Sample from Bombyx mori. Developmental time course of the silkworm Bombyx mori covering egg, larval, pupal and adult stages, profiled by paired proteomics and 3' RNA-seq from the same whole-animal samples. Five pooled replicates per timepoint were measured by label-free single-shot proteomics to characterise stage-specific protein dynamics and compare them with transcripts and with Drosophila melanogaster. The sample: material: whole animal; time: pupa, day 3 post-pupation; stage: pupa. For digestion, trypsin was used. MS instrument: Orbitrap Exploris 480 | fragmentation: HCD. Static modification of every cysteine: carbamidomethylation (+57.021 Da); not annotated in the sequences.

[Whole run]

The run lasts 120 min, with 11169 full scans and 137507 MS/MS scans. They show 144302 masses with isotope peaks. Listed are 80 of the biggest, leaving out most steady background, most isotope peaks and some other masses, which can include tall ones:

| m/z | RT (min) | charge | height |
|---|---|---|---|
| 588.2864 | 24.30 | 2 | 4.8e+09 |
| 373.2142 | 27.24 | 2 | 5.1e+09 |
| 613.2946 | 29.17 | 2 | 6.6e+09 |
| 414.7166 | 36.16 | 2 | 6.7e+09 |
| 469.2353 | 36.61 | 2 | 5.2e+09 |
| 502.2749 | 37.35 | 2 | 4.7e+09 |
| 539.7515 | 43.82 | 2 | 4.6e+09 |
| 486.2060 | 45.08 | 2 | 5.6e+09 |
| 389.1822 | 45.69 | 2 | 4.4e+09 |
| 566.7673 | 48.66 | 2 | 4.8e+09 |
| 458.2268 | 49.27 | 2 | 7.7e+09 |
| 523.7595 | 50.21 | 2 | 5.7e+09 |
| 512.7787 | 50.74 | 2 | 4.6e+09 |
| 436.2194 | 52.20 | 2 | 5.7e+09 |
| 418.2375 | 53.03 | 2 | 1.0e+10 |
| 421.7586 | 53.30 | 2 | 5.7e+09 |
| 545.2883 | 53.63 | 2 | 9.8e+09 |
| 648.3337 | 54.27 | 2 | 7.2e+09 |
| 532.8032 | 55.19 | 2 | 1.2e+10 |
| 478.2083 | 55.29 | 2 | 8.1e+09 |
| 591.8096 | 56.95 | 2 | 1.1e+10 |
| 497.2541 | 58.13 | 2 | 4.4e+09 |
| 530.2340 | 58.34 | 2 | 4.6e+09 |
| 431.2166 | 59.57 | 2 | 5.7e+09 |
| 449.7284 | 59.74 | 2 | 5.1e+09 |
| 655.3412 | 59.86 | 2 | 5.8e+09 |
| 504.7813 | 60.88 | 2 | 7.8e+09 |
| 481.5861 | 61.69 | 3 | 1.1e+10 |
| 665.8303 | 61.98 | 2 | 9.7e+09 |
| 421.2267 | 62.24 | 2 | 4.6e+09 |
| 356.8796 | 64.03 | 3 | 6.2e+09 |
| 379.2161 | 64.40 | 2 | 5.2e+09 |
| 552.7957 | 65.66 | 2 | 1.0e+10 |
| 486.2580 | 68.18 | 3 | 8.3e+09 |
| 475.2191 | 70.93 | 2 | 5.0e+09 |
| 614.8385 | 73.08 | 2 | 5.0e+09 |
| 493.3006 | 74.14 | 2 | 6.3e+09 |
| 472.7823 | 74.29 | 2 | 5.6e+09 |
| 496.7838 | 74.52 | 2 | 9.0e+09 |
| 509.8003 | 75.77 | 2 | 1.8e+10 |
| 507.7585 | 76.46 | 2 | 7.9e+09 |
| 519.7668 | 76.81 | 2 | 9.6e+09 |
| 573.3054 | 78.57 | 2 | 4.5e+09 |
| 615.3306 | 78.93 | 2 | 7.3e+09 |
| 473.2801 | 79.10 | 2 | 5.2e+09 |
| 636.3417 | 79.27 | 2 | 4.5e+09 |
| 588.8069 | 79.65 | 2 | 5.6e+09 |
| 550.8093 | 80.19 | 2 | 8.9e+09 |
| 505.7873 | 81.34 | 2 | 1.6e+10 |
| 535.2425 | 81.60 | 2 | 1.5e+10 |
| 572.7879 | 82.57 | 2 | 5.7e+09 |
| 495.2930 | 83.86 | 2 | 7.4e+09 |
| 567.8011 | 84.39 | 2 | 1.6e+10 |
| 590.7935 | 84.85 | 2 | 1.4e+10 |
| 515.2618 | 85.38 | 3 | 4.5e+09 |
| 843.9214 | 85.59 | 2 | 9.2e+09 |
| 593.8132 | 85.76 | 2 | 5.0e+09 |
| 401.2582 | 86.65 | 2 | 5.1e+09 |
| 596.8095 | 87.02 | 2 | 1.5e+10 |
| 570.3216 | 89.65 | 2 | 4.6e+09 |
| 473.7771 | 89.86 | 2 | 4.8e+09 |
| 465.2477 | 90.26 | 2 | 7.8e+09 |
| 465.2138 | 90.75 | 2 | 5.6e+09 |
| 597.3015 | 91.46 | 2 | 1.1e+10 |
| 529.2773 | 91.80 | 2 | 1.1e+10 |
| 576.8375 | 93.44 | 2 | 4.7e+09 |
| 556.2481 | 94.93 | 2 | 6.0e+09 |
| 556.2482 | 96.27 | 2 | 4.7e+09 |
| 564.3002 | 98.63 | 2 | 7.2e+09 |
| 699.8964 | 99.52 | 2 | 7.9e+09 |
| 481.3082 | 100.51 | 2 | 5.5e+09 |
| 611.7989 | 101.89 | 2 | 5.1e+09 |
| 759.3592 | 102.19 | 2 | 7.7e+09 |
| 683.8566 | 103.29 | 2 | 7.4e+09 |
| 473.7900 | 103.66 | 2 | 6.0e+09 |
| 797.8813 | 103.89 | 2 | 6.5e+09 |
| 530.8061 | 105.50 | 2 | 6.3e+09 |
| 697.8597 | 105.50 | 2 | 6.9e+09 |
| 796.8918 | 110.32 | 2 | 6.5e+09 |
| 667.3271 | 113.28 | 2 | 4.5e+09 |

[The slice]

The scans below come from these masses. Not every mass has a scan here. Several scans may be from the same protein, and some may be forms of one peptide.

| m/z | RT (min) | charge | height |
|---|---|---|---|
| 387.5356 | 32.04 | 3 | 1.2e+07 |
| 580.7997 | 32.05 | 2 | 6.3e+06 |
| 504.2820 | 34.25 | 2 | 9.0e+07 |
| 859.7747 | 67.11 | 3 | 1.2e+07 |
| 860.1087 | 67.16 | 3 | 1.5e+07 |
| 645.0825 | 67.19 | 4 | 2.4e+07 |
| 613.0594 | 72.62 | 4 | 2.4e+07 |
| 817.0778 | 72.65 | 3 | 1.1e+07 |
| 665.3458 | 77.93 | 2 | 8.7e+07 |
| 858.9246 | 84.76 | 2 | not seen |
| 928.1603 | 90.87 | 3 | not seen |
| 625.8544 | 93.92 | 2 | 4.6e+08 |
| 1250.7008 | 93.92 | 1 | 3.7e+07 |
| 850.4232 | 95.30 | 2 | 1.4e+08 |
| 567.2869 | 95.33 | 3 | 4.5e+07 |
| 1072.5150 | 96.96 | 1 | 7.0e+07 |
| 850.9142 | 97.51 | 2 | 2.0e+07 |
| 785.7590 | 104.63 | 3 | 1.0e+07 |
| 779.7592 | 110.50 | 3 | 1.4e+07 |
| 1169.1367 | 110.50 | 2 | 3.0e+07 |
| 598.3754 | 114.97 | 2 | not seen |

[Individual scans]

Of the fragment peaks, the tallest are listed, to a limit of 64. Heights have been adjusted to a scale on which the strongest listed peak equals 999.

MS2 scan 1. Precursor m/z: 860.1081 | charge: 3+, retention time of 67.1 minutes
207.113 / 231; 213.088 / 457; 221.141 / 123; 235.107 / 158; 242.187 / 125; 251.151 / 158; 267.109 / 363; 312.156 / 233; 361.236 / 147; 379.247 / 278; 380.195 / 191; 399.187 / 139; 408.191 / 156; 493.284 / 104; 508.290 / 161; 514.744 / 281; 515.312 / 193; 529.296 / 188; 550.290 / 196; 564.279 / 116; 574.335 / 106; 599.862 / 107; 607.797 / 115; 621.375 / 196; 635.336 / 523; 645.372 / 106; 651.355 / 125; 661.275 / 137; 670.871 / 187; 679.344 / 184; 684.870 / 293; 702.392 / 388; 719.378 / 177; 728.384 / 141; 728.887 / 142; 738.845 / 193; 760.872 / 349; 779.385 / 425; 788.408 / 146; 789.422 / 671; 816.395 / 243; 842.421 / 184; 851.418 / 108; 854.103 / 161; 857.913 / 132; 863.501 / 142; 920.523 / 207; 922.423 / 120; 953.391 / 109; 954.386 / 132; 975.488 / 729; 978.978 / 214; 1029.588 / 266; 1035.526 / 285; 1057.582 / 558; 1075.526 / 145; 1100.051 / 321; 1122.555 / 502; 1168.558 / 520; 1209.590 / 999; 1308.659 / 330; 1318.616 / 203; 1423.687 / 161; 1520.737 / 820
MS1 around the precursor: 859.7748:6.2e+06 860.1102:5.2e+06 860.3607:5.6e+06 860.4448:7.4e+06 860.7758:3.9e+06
Labelled peaks:
m/z 574.335: y5+
m/z 645.372: y6+ +A
m/z 702.392: y7+ +G
m/z 789.422: y8+ +S
m/z 975.488: y10+ +DA
m/z 1122.555: y11+ +F
m/z 1209.590: y12+ +S
m/z 1308.659: y13+ +V
m/z 1423.687: y14+ +D
m/z 1520.737: y15+ +P
m/z 760.872: y15++
m/z 857.913: y17++ +GH
m/z 978.978: y19++ +LE
m/z 1035.526: y20++ +I
m/z 1100.051: y21++ +E
m/z 779.385: y22+++ +H
m/z 242.187: b2+ +KI
m/z 379.247: b3+ +H
m/z 508.290: b4+ +E
m/z 621.375: b5+ +I
m/z 863.501: b7+ +LE
m/z 920.523: b8+ +G
m/z 1057.582: b9+ +H
m/z 529.296: b9++
m/z 635.336: b11++ +PD
m/z 684.870: b12++ +V
m/z 728.384: b13++ +S
m/z 361.236: b3-H2O+
m/z 719.378: b13-H2O++
m/z 1029.588: a9+
m/z 854.103: prec-NH3+++
m/z 207.113: internal SF-CO
m/z 213.088: internal PD
m/z 235.107: internal SF
m/z 251.151: internal IH
m/z 267.109: internal HE
m/z 312.156: internal PDV
m/z 380.195: internal IHE
m/z 399.187: internal PDVS
m/z 728.887: b13++ iso1
Proposed sequence: KIHEILEGHPDVSFDASGAQATVR picked at isotope +1 0.98
From: Sorbitol dehydrogenase (BmSDH-2, Q1ET59)

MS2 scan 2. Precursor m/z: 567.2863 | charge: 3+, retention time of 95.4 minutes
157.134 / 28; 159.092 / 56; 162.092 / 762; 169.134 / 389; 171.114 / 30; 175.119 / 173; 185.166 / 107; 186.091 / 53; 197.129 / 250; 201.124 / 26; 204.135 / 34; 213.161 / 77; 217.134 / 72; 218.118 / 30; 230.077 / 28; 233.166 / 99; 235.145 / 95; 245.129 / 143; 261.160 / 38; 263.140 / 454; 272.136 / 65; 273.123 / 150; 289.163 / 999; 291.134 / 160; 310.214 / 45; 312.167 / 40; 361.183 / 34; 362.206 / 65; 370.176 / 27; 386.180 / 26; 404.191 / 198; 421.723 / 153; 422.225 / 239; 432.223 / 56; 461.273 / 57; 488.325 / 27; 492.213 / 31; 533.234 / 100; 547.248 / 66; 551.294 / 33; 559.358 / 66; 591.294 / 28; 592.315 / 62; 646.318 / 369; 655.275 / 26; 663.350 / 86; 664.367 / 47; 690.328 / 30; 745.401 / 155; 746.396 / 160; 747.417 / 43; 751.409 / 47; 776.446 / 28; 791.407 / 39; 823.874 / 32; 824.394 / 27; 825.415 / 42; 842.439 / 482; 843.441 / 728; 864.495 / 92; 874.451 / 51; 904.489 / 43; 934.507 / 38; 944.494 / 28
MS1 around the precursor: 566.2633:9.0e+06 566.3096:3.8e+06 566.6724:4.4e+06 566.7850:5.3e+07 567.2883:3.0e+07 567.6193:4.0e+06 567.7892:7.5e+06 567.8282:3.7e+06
Labelled peaks:
m/z 204.135: y2+ +GK
m/z 362.206: y4+ +AS
m/z 461.273: y5+ +V
m/z 592.315: y6+ +M
m/z 663.350: y7+ +A
m/z 263.140: b2+ +YV
m/z 492.213: b4+ +ND
m/z 655.275: b5+ +Y
m/z 245.129: b2-H2O+
m/z 235.145: a2+
Proposed sequence: YVNDYPTALAMVASGK 0.99
From: Sorbitol dehydrogenase (BmSDH-2, Q1ET59)

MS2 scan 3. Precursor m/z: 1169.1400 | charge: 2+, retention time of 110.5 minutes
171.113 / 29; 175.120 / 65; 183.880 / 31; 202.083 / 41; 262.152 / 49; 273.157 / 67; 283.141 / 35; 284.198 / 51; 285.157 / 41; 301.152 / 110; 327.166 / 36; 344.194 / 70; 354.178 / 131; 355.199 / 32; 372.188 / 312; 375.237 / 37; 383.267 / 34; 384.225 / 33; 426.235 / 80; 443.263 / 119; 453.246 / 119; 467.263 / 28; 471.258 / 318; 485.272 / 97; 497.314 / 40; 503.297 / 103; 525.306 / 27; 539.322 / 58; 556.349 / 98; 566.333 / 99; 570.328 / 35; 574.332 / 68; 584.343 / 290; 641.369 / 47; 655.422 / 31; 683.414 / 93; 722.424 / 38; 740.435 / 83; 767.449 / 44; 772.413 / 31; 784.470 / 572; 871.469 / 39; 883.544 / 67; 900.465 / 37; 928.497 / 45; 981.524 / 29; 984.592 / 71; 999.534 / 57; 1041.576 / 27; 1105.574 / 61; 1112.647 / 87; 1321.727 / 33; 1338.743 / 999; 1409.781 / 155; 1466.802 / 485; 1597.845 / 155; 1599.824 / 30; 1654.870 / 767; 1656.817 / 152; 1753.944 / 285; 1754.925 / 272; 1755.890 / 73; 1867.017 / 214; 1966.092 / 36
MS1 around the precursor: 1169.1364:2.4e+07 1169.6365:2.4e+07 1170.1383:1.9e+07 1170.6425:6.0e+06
Labelled peaks:
m/z 175.120: y1+ +R
m/z 262.152: y2+ +S
m/z 375.237: y3+ +L
m/z 503.297: y5+ +GA
m/z 574.332: y6+ +A
m/z 784.470: y8+ +PL
m/z 883.544: y9+ +V
m/z 984.592: y10+ +T
m/z 1112.647: y11+ +Q
m/z 1338.743: y13+ +PE
m/z 1409.781: y14+ +A
m/z 1466.802: y15+ +G
m/z 1597.845: y16+ +M
m/z 1654.870: y17+ +G
m/z 1753.944: y18+ +V
m/z 1867.017: y19+ +L
m/z 1966.092: y20+ +V
m/z 202.083: b3+ +SGG
m/z 301.152: b4+ +V
m/z 372.188: b5+ +A
m/z 471.258: b6+ +V
m/z 584.343: b7+ +L
m/z 683.414: b8+ +V
m/z 740.435: b9+ +G
m/z 871.469: b10+ +M
m/z 928.497: b11+ +G
m/z 999.534: b12+ +A
m/z 767.449: y8-NH3+
m/z 1321.727: y13-NH3+
m/z 283.141: b4-H2O+
m/z 354.178: b5-H2O+
m/z 453.246: b6-H2O+
m/z 566.333: b7-H2O+
m/z 722.424: b9-H2O+
m/z 981.524: b12-H2O+
m/z 273.157: a4+
m/z 344.194: a5+
m/z 443.263: a6+
m/z 556.349: a7+
m/z 655.422: a8+
m/z 171.113: internal VA
m/z 284.198: internal AVL
m/z 285.157: internal GGVA
m/z 383.267: internal VAVL
m/z 426.235: internal QTVP
Proposed sequence: SGGVAVLVGMGAPEQTVPLAGALSR 0.99
From: Sorbitol dehydrogenase (BmSDH-2, Q1ET59)

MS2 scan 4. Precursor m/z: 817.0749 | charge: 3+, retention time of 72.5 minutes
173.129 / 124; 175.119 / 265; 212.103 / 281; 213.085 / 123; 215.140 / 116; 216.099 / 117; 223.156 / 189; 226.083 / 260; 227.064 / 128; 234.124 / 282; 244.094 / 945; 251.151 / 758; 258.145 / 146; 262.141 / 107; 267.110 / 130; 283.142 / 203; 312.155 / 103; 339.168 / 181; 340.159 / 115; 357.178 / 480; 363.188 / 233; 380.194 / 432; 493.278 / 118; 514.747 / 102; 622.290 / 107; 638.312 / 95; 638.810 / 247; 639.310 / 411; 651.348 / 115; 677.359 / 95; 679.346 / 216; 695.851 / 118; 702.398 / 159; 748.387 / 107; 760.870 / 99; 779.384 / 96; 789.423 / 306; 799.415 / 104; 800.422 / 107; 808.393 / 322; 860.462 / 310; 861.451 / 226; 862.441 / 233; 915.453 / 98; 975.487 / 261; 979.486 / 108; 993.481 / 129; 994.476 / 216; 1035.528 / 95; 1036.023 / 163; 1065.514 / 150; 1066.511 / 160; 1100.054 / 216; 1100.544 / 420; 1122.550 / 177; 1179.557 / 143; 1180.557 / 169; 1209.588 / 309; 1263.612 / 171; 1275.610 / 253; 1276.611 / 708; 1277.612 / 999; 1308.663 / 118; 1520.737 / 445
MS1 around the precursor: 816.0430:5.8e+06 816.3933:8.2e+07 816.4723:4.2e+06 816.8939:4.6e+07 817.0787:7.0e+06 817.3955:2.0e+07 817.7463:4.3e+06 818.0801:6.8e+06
Labelled peaks:
m/z 175.119: y1+ +R
m/z 702.398: y7+
m/z 789.423: y8+ +S
m/z 860.462: y9+ +A
m/z 975.487: y10+ +D
m/z 1122.550: y11+ +F
m/z 1209.588: y12+ +S
m/z 1308.663: y13+ +V
m/z 1520.737: y15+ +PD
m/z 760.870: y15++
m/z 1035.528: y20++
m/z 779.384: y22+++ +HE
m/z 251.151: b2+ +IH
m/z 380.194: b3+ +E
m/z 493.278: b4+ +I
m/z 993.481: b19-H2O++
m/z 223.156: a2+
m/z 216.099: internal ASG
m/z 312.155: internal PDV
m/z 1036.023: y20++ iso1
Proposed sequence: IHEILEGHPDVSFDASGAQATVR 0.99
From: Sorbitol dehydrogenase (BmSDH-2, Q1ET59)

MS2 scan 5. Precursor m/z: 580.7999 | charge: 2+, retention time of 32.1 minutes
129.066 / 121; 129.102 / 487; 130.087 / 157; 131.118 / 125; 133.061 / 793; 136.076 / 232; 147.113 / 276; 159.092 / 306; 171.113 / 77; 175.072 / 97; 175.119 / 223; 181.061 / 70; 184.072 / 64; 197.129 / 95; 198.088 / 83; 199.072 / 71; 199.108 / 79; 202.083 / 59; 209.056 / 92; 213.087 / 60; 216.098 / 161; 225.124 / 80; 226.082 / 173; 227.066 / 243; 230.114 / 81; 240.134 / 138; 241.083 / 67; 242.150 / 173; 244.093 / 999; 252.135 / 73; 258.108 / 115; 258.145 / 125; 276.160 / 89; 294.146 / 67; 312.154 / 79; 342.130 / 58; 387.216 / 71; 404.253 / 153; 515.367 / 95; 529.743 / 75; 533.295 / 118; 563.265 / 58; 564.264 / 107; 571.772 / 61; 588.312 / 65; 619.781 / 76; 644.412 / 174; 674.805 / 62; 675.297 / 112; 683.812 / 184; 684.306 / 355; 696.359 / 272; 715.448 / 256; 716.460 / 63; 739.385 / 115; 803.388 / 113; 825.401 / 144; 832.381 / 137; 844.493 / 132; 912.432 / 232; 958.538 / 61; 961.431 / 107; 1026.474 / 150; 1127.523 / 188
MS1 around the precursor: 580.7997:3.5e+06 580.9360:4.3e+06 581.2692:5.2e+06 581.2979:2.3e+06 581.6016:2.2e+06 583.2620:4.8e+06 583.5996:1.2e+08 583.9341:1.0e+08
Labelled peaks:
m/z 147.113: y1+ +K
m/z 515.367: y4+ +LVR
m/z 644.412: y5+ +E
m/z 715.448: y6+ +A
m/z 844.493: y7+ +E
m/z 958.538: y8+ +N
m/z 129.102: y1-H2O+
m/z 130.087: y1-NH3+
m/z 175.072: a2+
Proposed sequence: DSNEAELVRK 0.90
From: Sorbitol dehydrogenase (BmSDH-2, Q1ET59)
Another precursor seems to contribute: DQIQETNSEYEKEK, 3+, precursor 580.93. Ions: b2+ 244.093, y3+ 404.253, y4+ 533.295, y5+ 696.359, y6+ 825.401, y7+ 912.432, y8+ 1026.474, y9+ 1127.523

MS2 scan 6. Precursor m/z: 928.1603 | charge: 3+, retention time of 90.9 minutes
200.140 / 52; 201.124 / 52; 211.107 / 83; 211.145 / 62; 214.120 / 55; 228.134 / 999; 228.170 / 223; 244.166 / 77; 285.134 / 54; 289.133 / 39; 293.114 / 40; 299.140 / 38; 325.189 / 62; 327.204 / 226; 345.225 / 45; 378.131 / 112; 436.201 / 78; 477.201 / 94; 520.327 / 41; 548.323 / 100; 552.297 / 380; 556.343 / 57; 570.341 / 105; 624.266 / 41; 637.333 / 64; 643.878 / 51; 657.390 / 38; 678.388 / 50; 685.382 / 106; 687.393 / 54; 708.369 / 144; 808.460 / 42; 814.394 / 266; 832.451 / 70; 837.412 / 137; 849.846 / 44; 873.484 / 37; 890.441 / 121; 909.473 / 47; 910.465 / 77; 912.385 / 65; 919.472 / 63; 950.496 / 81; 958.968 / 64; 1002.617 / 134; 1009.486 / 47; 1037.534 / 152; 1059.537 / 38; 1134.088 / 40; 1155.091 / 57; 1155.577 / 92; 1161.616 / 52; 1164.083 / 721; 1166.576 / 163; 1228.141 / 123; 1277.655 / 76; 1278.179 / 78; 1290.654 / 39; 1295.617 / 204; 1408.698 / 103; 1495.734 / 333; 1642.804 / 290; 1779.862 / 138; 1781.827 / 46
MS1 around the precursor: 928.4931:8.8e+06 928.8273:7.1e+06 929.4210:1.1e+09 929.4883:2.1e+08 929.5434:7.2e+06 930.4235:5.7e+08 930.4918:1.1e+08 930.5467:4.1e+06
Labelled peaks:
m/z 345.225: y3+ +VAR
m/z 637.333: y5+ +YE
m/z 708.369: y6+ +A
m/z 837.412: y7+ +E
m/z 950.496: y8+ +L
m/z 1037.534: y9+ +S
m/z 1166.576: y10+ +E
m/z 1295.617: y11+ +E
m/z 1408.698: y12+ +I
m/z 1495.734: y13+ +S
m/z 1642.804: y14+ +F
m/z 1779.862: y15+ +H
m/z 890.441: y15++
m/z 958.968: y16++ +H
m/z 1009.486: y17++ +T
m/z 1164.083: y20++ +PLV
m/z 1228.141: y21++ +K
m/z 1277.655: y22++ +V
m/z 228.134: b2+ +IN
m/z 327.204: b3+ +V
m/z 1002.617: b9+
m/z 570.341: b10++ +H
m/z 643.878: b11++ +F
m/z 687.393: b12++ +S
m/z 808.460: b14++ +IE
m/z 1155.091: y20-H2O++
m/z 1155.577: y20-NH3++
m/z 211.107: b2-NH3+
m/z 678.388: b12-H2O++
m/z 200.140: a2+
m/z 201.124: internal VT
m/z 211.145: internal PL
m/z 214.120: internal NV
m/z 228.170: internal VK
m/z 285.134: internal HF
m/z 293.114: internal YE
m/z 548.323: internal PLVTH
m/z 685.382: internal PLVTHH
Proposed sequence: INVKPLVTHHFSIEESLEAYEVAR picked at isotope +1 0.99
From: Sorbitol dehydrogenase (BmSDH-2, Q1ET59)

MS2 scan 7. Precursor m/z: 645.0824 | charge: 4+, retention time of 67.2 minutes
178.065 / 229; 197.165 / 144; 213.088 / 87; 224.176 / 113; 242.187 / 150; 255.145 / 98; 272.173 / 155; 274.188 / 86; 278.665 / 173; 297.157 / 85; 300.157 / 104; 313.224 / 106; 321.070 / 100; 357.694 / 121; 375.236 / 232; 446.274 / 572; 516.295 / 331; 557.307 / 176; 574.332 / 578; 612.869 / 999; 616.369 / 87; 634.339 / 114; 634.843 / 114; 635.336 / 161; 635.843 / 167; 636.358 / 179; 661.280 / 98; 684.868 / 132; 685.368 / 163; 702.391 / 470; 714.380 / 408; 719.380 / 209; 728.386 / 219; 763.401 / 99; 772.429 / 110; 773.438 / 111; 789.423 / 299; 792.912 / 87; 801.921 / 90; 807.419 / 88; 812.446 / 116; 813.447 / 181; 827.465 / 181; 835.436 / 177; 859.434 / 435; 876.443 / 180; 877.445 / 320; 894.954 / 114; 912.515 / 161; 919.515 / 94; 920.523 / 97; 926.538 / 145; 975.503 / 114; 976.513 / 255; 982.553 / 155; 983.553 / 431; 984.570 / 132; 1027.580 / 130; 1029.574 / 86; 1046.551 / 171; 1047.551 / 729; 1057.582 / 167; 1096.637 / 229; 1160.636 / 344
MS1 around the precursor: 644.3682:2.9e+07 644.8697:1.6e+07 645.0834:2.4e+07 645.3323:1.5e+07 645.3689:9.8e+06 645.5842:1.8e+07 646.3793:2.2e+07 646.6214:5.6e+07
Labelled peaks:
m/z 274.188: y2+ +VR
m/z 375.236: y3+ +T
m/z 446.274: y4+ +A
m/z 574.332: y5+ +Q
m/z 702.391: y7+ +GA
m/z 789.423: y8+ +S
m/z 242.187: b2+ +KI
m/z 920.523: b8+
m/z 1057.582: b9+ +H
m/z 635.336: b11++ +PD
m/z 684.868: b12++ +V
m/z 728.386: b13++ +S
m/z 801.921: b14++ +F
m/z 859.434: b15++ +D
m/z 894.954: b16++ +A
m/z 557.307: y5-NH3+
m/z 278.665: y5-H2O++
m/z 685.368: y7-NH3+
m/z 224.176: b2-H2O+
m/z 719.380: b13-H2O++
m/z 792.912: b14-H2O++
m/z 300.157: internal LEG
m/z 661.280: internal PDVSFD
m/z 635.843: b11++ iso1
Proposed sequence: KIHEILEGHPDVSFDASGAQATVR 0.99
From: Sorbitol dehydrogenase (BmSDH-2, Q1ET59)

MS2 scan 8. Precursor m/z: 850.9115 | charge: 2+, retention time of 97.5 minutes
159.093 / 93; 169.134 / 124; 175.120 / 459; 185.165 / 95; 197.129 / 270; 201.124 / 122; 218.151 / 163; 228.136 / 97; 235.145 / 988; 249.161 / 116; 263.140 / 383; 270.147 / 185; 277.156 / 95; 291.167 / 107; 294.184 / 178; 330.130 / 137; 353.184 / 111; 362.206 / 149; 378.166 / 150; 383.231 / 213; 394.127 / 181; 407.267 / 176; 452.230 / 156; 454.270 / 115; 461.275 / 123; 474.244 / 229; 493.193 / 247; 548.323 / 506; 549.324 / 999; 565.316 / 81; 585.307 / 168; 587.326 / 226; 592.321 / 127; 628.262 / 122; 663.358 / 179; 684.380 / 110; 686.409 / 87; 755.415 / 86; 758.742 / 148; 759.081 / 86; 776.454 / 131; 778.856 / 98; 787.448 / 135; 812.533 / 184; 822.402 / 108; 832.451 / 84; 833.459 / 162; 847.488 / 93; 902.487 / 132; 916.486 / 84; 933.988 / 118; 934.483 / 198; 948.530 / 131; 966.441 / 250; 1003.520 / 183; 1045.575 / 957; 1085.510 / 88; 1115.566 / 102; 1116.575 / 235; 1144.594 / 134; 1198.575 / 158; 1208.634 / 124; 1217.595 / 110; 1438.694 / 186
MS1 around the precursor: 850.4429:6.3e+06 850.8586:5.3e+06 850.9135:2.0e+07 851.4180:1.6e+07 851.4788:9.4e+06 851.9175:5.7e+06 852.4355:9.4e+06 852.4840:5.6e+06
Against scan 2, this peptide measures about 0.97 Da heavier. Recurring here: that scan's b2+, y4+, y5+, y6+ and y7+. Moved by the same mass: scan 2's b4+ to 493.193.
Labelled peaks:
m/z 291.167: y3+ +SGK
m/z 362.206: y4+ +A
m/z 461.275: y5+ +V
m/z 592.321: y6+ +M
m/z 663.358: y7+ +A
m/z 948.530: y10+ +TAL
m/z 1045.575: y11+ +P
m/z 1208.634: y12+ +Y
m/z 1438.694: y14+ +N[Deamidated]D
m/z 263.140: b2+ +YV
m/z 378.166: b3+ +N[Deamidated]
m/z 493.193: b4+ +D
m/z 235.145: a2+
m/z 270.147: internal PTA
m/z 330.130: internal VN[Deamidated]D
m/z 383.231: internal PTAL
m/z 394.127: internal N[Deamidated]DY
m/z 454.270: internal PTALA
m/z 585.307: internal PTALAM
Proposed sequence: YVN[Deamidated]DYPTALAMVASGK 0.99
From: Sorbitol dehydrogenase (BmSDH-2, Q1ET59)

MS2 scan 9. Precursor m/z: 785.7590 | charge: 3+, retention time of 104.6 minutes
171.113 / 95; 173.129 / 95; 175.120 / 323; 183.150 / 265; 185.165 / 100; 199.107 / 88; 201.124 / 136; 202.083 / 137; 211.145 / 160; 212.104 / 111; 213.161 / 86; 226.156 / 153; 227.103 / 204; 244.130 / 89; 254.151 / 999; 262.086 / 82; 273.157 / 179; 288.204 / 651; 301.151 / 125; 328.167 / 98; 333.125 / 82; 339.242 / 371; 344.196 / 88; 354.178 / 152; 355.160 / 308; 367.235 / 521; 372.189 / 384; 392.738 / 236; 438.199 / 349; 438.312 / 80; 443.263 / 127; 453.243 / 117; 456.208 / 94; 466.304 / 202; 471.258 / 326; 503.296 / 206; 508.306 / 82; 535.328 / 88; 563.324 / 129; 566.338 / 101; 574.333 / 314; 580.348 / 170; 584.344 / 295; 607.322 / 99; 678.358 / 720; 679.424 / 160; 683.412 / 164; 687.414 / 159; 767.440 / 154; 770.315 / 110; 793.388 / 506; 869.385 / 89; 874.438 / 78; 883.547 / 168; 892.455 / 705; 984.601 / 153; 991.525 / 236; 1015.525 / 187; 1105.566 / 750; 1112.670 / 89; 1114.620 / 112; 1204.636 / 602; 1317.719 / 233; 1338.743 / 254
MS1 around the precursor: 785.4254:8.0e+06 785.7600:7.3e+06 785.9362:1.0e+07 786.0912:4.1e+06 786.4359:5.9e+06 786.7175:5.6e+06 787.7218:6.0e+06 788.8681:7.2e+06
Labelled peaks:
m/z 175.120: y1+ +R
m/z 503.296: y5+
m/z 574.333: y6+ +A
m/z 687.414: y7+ +L
m/z 392.738: y8++ +P
m/z 883.547: y9+ +V
m/z 1338.743: y13+
m/z 202.083: b3+ +SGG
m/z 301.151: b4+ +V
m/z 372.189: b5+ +A
m/z 471.258: b6+ +V
m/z 584.344: b7+ +L
m/z 683.412: b8+ +V
m/z 1015.525: b12+
m/z 767.440: y8-NH3+
m/z 354.178: b5-H2O+
m/z 453.243: b6-H2O+
m/z 566.338: b7-H2O+
m/z 273.157: a4+
m/z 344.196: a5+
m/z 443.263: a6+
m/z 262.086: internal GM[Oxidation]G
m/z 333.125: internal GM[Oxidation]GA
m/z 355.160: internal PEQ
m/z 456.208: internal PEQT
Proposed sequence: SGGVAVLVGM[Oxidation]GAPEQTVPLAGALSR picked at isotope +2 0.99
From: Sorbitol dehydrogenase (BmSDH-2, Q1ET59)

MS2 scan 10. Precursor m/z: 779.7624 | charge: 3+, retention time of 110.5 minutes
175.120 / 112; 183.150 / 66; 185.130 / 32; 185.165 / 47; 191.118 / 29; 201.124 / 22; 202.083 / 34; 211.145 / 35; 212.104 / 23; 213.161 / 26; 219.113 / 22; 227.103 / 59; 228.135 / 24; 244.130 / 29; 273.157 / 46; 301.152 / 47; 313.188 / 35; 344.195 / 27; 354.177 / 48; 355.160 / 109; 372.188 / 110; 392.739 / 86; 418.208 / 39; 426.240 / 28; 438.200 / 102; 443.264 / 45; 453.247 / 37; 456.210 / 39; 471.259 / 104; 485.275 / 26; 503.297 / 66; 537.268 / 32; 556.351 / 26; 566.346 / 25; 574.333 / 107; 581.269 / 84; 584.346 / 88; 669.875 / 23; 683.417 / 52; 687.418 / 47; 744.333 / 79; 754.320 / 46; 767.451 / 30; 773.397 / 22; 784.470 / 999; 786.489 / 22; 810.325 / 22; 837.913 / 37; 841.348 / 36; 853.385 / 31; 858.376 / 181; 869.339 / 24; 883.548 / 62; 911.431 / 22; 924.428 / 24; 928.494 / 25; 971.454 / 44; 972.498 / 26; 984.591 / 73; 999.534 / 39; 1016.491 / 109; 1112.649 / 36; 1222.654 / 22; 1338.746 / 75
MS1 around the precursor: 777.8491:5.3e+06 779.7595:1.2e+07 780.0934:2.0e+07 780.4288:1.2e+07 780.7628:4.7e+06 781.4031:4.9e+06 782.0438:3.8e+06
Same neutral mass as scan 3, in a different charge state and at about the same time. The peaks in common include scan 3's y1+, y5+, y6+, y8+, y9+, y10+, y11+ and y13+.
Labelled peaks:
m/z 175.120: y1+ +R
m/z 503.297: y5+
m/z 574.333: y6+ +A
m/z 687.418: y7+ +L
m/z 784.470: y8+ +P
m/z 392.739: y8++
m/z 883.548: y9+ +V
m/z 984.591: y10+ +T
m/z 1112.649: y11+ +Q
m/z 1338.746: y13+ +PE
m/z 669.875: y13++
m/z 202.083: b3+ +SGG
m/z 301.152: b4+ +V
m/z 372.188: b5+ +A
m/z 471.259: b6+ +V
m/z 584.346: b7+ +L
m/z 683.417: b8+ +V
m/z 928.494: b11+ +GMG
m/z 999.534: b12+ +A
m/z 767.451: y8-NH3+
m/z 354.177: b5-H2O+
m/z 453.247: b6-H2O+
m/z 273.157: a4+
m/z 344.195: a5+
m/z 443.264: a6+
m/z 556.351: a7+
m/z 183.150: internal PL-CO
m/z 185.130: internal LA
m/z 185.165: internal VL-CO
m/z 201.124: internal TV
m/z 211.145: internal PL
m/z 213.161: internal VL
m/z 227.103: internal PE
m/z 228.135: internal GVA
m/z 313.188: internal LAGA
m/z 355.160: internal PEQ
m/z 426.240: internal QTVP
m/z 456.210: internal PEQT
Proposed sequence: SGGVAVLVGMGAPEQTVPLAGALSR 0.99
From: Sorbitol dehydrogenase (BmSDH-2, Q1ET59)

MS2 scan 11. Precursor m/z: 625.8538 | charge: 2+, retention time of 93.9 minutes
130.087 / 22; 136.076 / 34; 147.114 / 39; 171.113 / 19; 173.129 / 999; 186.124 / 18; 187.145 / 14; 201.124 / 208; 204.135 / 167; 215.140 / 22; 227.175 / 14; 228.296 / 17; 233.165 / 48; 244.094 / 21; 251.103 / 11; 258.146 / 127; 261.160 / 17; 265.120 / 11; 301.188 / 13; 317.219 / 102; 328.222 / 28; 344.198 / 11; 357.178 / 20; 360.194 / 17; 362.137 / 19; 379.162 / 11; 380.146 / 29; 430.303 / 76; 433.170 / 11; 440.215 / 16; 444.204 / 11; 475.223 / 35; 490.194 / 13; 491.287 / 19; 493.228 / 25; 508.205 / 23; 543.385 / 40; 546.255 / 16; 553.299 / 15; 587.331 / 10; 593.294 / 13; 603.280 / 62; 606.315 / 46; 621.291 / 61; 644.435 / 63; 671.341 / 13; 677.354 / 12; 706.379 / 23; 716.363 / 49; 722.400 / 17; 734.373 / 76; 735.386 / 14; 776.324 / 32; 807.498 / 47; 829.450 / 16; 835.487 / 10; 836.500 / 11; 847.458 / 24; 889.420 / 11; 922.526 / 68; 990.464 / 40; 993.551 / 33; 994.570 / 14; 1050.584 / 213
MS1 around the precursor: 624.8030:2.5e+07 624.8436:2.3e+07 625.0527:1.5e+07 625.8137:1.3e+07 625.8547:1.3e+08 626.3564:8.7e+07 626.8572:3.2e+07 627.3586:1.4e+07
Labelled peaks:
m/z 147.114: y1+ +K
m/z 204.135: y2+ +G
m/z 317.219: y3+ +I
m/z 430.303: y4+ +L
m/z 543.385: y5+ +L
m/z 644.435: y6+ +T
m/z 807.498: y7+ +Y
m/z 922.526: y8+ +D
m/z 1050.584: y10+ +GA
m/z 201.124: b2+ +SL
m/z 258.146: b3+ +G
m/z 444.204: b5+ +AD
m/z 130.087: y1-NH3+
m/z 186.124: y2-H2O+
m/z 173.129: a2+
m/z 171.113: internal LG
m/z 187.145: internal TL-CO
m/z 215.140: internal TL
m/z 227.175: internal LL
m/z 244.094: internal GAD
m/z 265.120: internal YT
m/z 328.222: internal TLL
m/z 357.178: internal LGAD
m/z 362.137: internal DYT-H2O
m/z 380.146: internal DYT
m/z 491.287: internal YTLL
m/z 493.228: internal DYTL
m/z 136.076: imm Y
Proposed sequence: SLGADYTLLIGK 0.99
From: Sorbitol dehydrogenase (BmSDH-2, Q1ET59)

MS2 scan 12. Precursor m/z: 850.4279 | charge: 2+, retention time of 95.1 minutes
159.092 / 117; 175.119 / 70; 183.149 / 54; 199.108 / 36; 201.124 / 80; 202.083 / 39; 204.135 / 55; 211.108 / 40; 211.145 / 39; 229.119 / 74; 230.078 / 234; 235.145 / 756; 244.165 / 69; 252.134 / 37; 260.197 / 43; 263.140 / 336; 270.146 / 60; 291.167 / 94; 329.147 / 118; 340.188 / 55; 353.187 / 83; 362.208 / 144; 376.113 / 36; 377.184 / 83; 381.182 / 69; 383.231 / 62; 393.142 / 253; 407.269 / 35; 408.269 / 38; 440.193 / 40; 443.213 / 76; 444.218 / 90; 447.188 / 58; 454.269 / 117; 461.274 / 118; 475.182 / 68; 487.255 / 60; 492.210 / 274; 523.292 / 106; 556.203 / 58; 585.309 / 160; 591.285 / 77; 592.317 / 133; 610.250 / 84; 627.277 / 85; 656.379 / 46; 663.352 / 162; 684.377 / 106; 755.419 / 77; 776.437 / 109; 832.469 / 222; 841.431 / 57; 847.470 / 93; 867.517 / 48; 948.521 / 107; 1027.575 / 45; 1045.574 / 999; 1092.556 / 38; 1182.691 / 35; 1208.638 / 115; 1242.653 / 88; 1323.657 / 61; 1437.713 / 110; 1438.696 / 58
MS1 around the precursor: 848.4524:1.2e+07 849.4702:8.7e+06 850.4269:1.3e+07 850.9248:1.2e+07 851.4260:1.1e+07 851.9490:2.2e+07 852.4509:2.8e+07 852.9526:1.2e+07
Same neutral mass as scan 2, in a different charge state and at about the same time. The peaks in common include that scan's b2+, b4+, y2+, y4+, y5+, y6+ and y7+.
Labelled peaks:
m/z 204.135: y2+ +GK
m/z 291.167: y3+ +S
m/z 362.208: y4+ +A
m/z 461.274: y5+ +V
m/z 592.317: y6+ +M
m/z 663.352: y7+ +A
m/z 776.437: y8+ +L
m/z 847.470: y9+ +A
m/z 948.521: y10+ +T
m/z 1045.574: y11+ +P
m/z 523.292: y11++
m/z 1208.638: y12+ +Y
m/z 1323.657: y13+ +D
m/z 1437.713: y14+ +N
m/z 263.140: b2+ +YV
m/z 377.184: b3+ +N
m/z 492.210: b4+ +D
m/z 1027.575: y11-H2O+
m/z 475.182: b4-NH3+
m/z 235.145: a2+
m/z 199.108: internal PT
m/z 202.083: internal ND-CO
m/z 230.078: internal ND
m/z 252.134: internal PTA-H2O
m/z 270.146: internal PTA
m/z 329.147: internal VND
m/z 383.231: internal PTAL
m/z 393.142: internal NDY
m/z 454.269: internal PTALA
m/z 585.309: internal PTALAM
Proposed sequence: YVNDYPTALAMVASGK 0.90
From: Sorbitol dehydrogenase (BmSDH-2, Q1ET59)

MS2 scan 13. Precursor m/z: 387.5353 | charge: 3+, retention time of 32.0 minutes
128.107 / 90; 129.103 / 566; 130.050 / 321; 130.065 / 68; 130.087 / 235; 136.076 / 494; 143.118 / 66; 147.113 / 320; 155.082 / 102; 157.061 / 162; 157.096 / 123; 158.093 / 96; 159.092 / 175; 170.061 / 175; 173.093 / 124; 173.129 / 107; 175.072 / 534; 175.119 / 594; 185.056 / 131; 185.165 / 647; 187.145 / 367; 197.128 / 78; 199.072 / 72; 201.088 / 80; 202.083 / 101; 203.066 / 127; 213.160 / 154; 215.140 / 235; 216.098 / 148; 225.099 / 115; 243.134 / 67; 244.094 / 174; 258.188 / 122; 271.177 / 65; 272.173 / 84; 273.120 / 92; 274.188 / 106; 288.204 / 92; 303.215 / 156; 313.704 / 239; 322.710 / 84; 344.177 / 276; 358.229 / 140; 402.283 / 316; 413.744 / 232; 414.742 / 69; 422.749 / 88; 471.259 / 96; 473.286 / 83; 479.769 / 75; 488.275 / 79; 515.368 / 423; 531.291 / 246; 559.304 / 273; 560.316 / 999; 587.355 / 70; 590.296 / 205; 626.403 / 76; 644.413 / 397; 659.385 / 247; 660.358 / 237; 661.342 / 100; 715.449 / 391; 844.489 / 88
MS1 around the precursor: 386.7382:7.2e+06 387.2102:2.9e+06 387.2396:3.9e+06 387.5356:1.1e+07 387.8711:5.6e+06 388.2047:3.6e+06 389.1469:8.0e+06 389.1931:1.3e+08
Same neutral mass as scan 5, at another charge and at about the same time. The peaks in common include scan 5's y1+, y4+, y5+, y6+ and y7+.
Labelled peaks:
m/z 147.113: y1+ +K
m/z 303.215: y2+ +R
m/z 402.283: y3+ +V
m/z 515.368: y4+ +L
m/z 258.188: y4++
m/z 644.413: y5+ +E
m/z 322.710: y5++
m/z 715.449: y6+ +A
m/z 358.229: y6++
m/z 844.489: y7+ +E
m/z 422.749: y7++
m/z 479.769: y8++ +N
m/z 203.066: b2+ +DS
m/z 129.103: y1-H2O+
m/z 130.087: y1-NH3+
m/z 626.403: y5-H2O+
m/z 313.704: y5-H2O++
m/z 413.744: y7-H2O++
m/z 471.259: y8-NH3++
m/z 185.056: b2-H2O+
m/z 175.072: a2+
Proposed sequence: DSNEAELVRK 0.99
From: Sorbitol dehydrogenase (BmSDH-2, Q1ET59)

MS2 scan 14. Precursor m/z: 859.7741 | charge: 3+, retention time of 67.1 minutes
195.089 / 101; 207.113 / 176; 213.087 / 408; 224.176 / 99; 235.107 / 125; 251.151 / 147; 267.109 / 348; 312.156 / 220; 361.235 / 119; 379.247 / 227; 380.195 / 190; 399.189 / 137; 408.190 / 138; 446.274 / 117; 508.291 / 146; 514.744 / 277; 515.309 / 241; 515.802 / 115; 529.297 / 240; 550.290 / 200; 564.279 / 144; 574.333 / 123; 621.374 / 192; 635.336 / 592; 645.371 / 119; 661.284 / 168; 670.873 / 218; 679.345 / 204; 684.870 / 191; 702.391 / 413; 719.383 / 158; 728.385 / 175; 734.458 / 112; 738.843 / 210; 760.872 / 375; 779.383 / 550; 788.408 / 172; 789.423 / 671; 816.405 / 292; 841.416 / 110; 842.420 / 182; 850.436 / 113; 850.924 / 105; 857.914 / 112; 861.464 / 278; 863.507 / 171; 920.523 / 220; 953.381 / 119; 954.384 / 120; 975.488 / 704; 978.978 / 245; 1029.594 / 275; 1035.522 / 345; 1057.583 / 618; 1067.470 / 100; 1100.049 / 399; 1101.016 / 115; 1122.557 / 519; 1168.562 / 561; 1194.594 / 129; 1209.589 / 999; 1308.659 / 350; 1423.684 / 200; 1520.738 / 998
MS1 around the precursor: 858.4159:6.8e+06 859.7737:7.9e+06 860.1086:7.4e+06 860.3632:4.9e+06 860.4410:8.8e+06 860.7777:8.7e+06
The same neutral mass as scan 7, at another charge and at about the same time. Recurring here: that scan's b9+, b11++, b12++, b13++, y4+, y5+, y7+ and y8+.
Labelled peaks:
m/z 446.274: y4+
m/z 574.333: y5+ +Q
m/z 645.371: y6+ +A
m/z 702.391: y7+ +G
m/z 789.423: y8+ +S
m/z 975.488: y10+ +DA
m/z 1122.557: y11+ +F
m/z 1209.589: y12+ +S
m/z 1308.659: y13+ +V
m/z 1423.684: y14+ +D
m/z 1520.738: y15+ +P
m/z 760.872: y15++
m/z 857.914: y17++ +GH
m/z 978.978: y19++ +LE
m/z 1035.522: y20++ +I
m/z 1100.049: y21++ +E
m/z 1168.562: y22++ +H
m/z 779.383: y22+++
m/z 379.247: b3+ +KIH
m/z 508.291: b4+ +E
m/z 621.374: b5+ +I
m/z 734.458: b6+ +L
m/z 863.507: b7+ +E
m/z 920.523: b8+ +G
m/z 1057.583: b9+ +H
m/z 529.297: b9++
m/z 635.336: b11++ +PD
m/z 684.870: b12++ +V
m/z 728.385: b13++ +S
m/z 224.176: b2-H2O+
m/z 361.235: b3-H2O+
m/z 719.383: b13-H2O++
m/z 850.436: b15-H2O++
m/z 850.924: b15-NH3++
m/z 1029.594: a9+
m/z 195.089: internal GH
m/z 207.113: internal SF-CO
m/z 213.087: internal PD
m/z 235.107: internal SF
m/z 251.151: internal IH
m/z 267.109: internal HE
m/z 312.156: internal PDV
m/z 380.195: internal IHE
m/z 399.189: internal PDVS
m/z 661.284: internal PDVSFD
Proposed sequence: KIHEILEGHPDVSFDASGAQATVR 0.99
From: Sorbitol dehydrogenase (BmSDH-2, Q1ET59)

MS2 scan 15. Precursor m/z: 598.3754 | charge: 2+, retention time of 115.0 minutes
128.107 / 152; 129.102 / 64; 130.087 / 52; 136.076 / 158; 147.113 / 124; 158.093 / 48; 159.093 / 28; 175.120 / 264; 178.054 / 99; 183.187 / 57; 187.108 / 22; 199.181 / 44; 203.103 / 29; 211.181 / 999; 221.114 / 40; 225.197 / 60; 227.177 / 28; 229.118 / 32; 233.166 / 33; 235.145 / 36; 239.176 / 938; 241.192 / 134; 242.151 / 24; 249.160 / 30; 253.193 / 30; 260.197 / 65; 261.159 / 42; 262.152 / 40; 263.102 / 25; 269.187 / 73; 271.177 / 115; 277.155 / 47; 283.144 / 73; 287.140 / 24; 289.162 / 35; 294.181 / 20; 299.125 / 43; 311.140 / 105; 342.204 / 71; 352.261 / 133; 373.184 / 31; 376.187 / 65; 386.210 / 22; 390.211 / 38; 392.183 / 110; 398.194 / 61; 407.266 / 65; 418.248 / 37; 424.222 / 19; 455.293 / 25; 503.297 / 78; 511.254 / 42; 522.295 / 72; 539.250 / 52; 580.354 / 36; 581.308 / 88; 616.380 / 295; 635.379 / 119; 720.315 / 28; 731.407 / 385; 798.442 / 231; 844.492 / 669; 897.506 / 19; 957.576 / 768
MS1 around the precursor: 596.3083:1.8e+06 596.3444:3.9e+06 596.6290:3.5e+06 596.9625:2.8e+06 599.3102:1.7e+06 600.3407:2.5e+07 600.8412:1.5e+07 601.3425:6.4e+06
Labelled peaks:
m/z 175.120: y1+ +R
m/z 262.152: y2+ +S
m/z 390.211: y3+ +Q
m/z 503.297: y4+ +L
m/z 616.380: y5+ +I
m/z 731.407: y6+ +D
m/z 844.492: y7+ +I
m/z 957.576: y8+ +I
m/z 239.176: b2+ +[Delta:H(2)C(2)]-VL
m/z 352.261: b3+ +I
m/z 158.093: y1-NH3+
m/z 373.184: y3-NH3+
m/z 211.181: a2+
m/z 199.181: internal LI-CO
m/z 227.177: internal LI
m/z 229.118: internal ID
m/z 242.151: internal LQ
m/z 342.204: internal IID
Proposed sequence: [Delta:H(2)C(2)]-VLIIDILQSR 0.80
From: Sorbitol dehydrogenase (BmSDH-2, Q1ET59), if the peptide is right

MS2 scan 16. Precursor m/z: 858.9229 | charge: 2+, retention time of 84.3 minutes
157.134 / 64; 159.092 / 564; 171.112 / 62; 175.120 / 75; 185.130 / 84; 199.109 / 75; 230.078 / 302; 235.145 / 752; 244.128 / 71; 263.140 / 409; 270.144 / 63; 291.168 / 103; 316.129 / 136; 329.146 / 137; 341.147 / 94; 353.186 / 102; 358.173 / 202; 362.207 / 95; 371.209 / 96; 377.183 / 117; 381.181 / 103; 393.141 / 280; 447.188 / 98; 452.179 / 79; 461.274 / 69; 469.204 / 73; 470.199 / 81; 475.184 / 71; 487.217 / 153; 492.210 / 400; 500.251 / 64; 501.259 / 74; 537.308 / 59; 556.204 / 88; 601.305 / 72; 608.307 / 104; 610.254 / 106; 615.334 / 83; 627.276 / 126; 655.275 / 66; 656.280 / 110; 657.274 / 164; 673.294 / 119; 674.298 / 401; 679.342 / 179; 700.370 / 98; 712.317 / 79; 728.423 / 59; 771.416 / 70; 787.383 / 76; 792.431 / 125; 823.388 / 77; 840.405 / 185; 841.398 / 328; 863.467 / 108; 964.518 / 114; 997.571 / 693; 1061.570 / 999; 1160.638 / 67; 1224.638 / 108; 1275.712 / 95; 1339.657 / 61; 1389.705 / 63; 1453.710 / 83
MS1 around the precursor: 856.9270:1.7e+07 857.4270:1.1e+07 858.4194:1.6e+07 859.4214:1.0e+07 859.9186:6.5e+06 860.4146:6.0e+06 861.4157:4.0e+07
Labelled peaks:
m/z 291.168: y3+ +SGK
m/z 362.207: y4+ +A
m/z 461.274: y5+ +V
m/z 608.307: y6+ +M[Oxidation]
m/z 679.342: y7+ +A
m/z 792.431: y8+ +L
m/z 863.467: y9+ +A
m/z 964.518: y10+ +T
m/z 1061.570: y11+ +P
m/z 1224.638: y12+ +Y
m/z 1339.657: y13+ +D
m/z 1453.710: y14+ +N
m/z 263.140: b2+ +YV
m/z 377.183: b3+ +N
m/z 492.210: b4+ +D
m/z 655.275: b5+ +Y
m/z 997.571: y11-CH4SO+
m/z 1160.638: y12-CH4SO+
m/z 1389.705: y14-CH4SO+
m/z 475.184: b4-NH3+
m/z 235.145: a2+
m/z 627.276: a5+
m/z 270.144: internal PTA
m/z 329.146: internal VND
m/z 393.141: internal NDY
m/z 601.305: internal PTALAM[Oxidation]
m/z 656.280: b5+ iso1
Proposed sequence: YVNDYPTALAM[Oxidation]VASGK picked at isotope +1 0.99
From: Sorbitol dehydrogenase (BmSDH-2, Q1ET59)

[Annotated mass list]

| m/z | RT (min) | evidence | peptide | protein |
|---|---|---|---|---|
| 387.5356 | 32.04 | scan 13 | DSNEAELVRK | BmSDH-2 |
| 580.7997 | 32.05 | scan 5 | DSNEAELVRK | BmSDH-2 |
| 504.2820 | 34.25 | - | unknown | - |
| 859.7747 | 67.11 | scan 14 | KIHEILEGHPDVSFDASGAQATVR | BmSDH-2 |
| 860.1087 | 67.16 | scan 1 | KIHEILEGHPDVSFDASGAQATVR picked at isotope +1 | BmSDH-2 |
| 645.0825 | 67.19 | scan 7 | KIHEILEGHPDVSFDASGAQATVR | BmSDH-2 |
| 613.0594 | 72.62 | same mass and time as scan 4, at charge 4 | IHEILEGHPDVSFDASGAQATVR | BmSDH-2 |
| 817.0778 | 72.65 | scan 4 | IHEILEGHPDVSFDASGAQATVR | BmSDH-2 |
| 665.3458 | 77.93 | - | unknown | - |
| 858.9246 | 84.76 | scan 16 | YVNDYPTALAM[Oxidation]VASGK picked at isotope +1 | BmSDH-2 |
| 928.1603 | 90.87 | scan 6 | INVKPLVTHHFSIEESLEAYEVAR picked at isotope +1 | BmSDH-2 |
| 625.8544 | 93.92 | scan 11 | SLGADYTLLIGK | BmSDH-2 |
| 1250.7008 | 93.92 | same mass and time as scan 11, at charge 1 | SLGADYTLLIGK | BmSDH-2 |
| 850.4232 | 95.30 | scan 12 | YVNDYPTALAMVASGK | BmSDH-2 |
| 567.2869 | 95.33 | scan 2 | YVNDYPTALAMVASGK | BmSDH-2 |
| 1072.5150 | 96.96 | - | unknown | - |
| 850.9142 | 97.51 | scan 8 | YVN[Deamidated]DYPTALAMVASGK | BmSDH-2 |
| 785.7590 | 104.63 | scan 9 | SGGVAVLVGM[Oxidation]GAPEQTVPLAGALSR picked at isotope +2 | BmSDH-2 |
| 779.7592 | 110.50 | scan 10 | SGGVAVLVGMGAPEQTVPLAGALSR | BmSDH-2 |
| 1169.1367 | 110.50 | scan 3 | SGGVAVLVGMGAPEQTVPLAGALSR | BmSDH-2 |
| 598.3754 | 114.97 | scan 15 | [Delta:H(2)C(2)]-VLIIDILQSR (uncertain) | BmSDH-2, if the peptide is right |

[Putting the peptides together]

- Scans 1, 2, 3, 4, 5, 6, 7, 8, 9, 10, 11, 12, 13, 14 and 16: 7 peptides of Sorbitol dehydrogenase (BmSDH-2, Q1ET59). These scans cover residues 211-255, 263-287 and 297-336 of its 358 residues. Scan 15 may belong here too.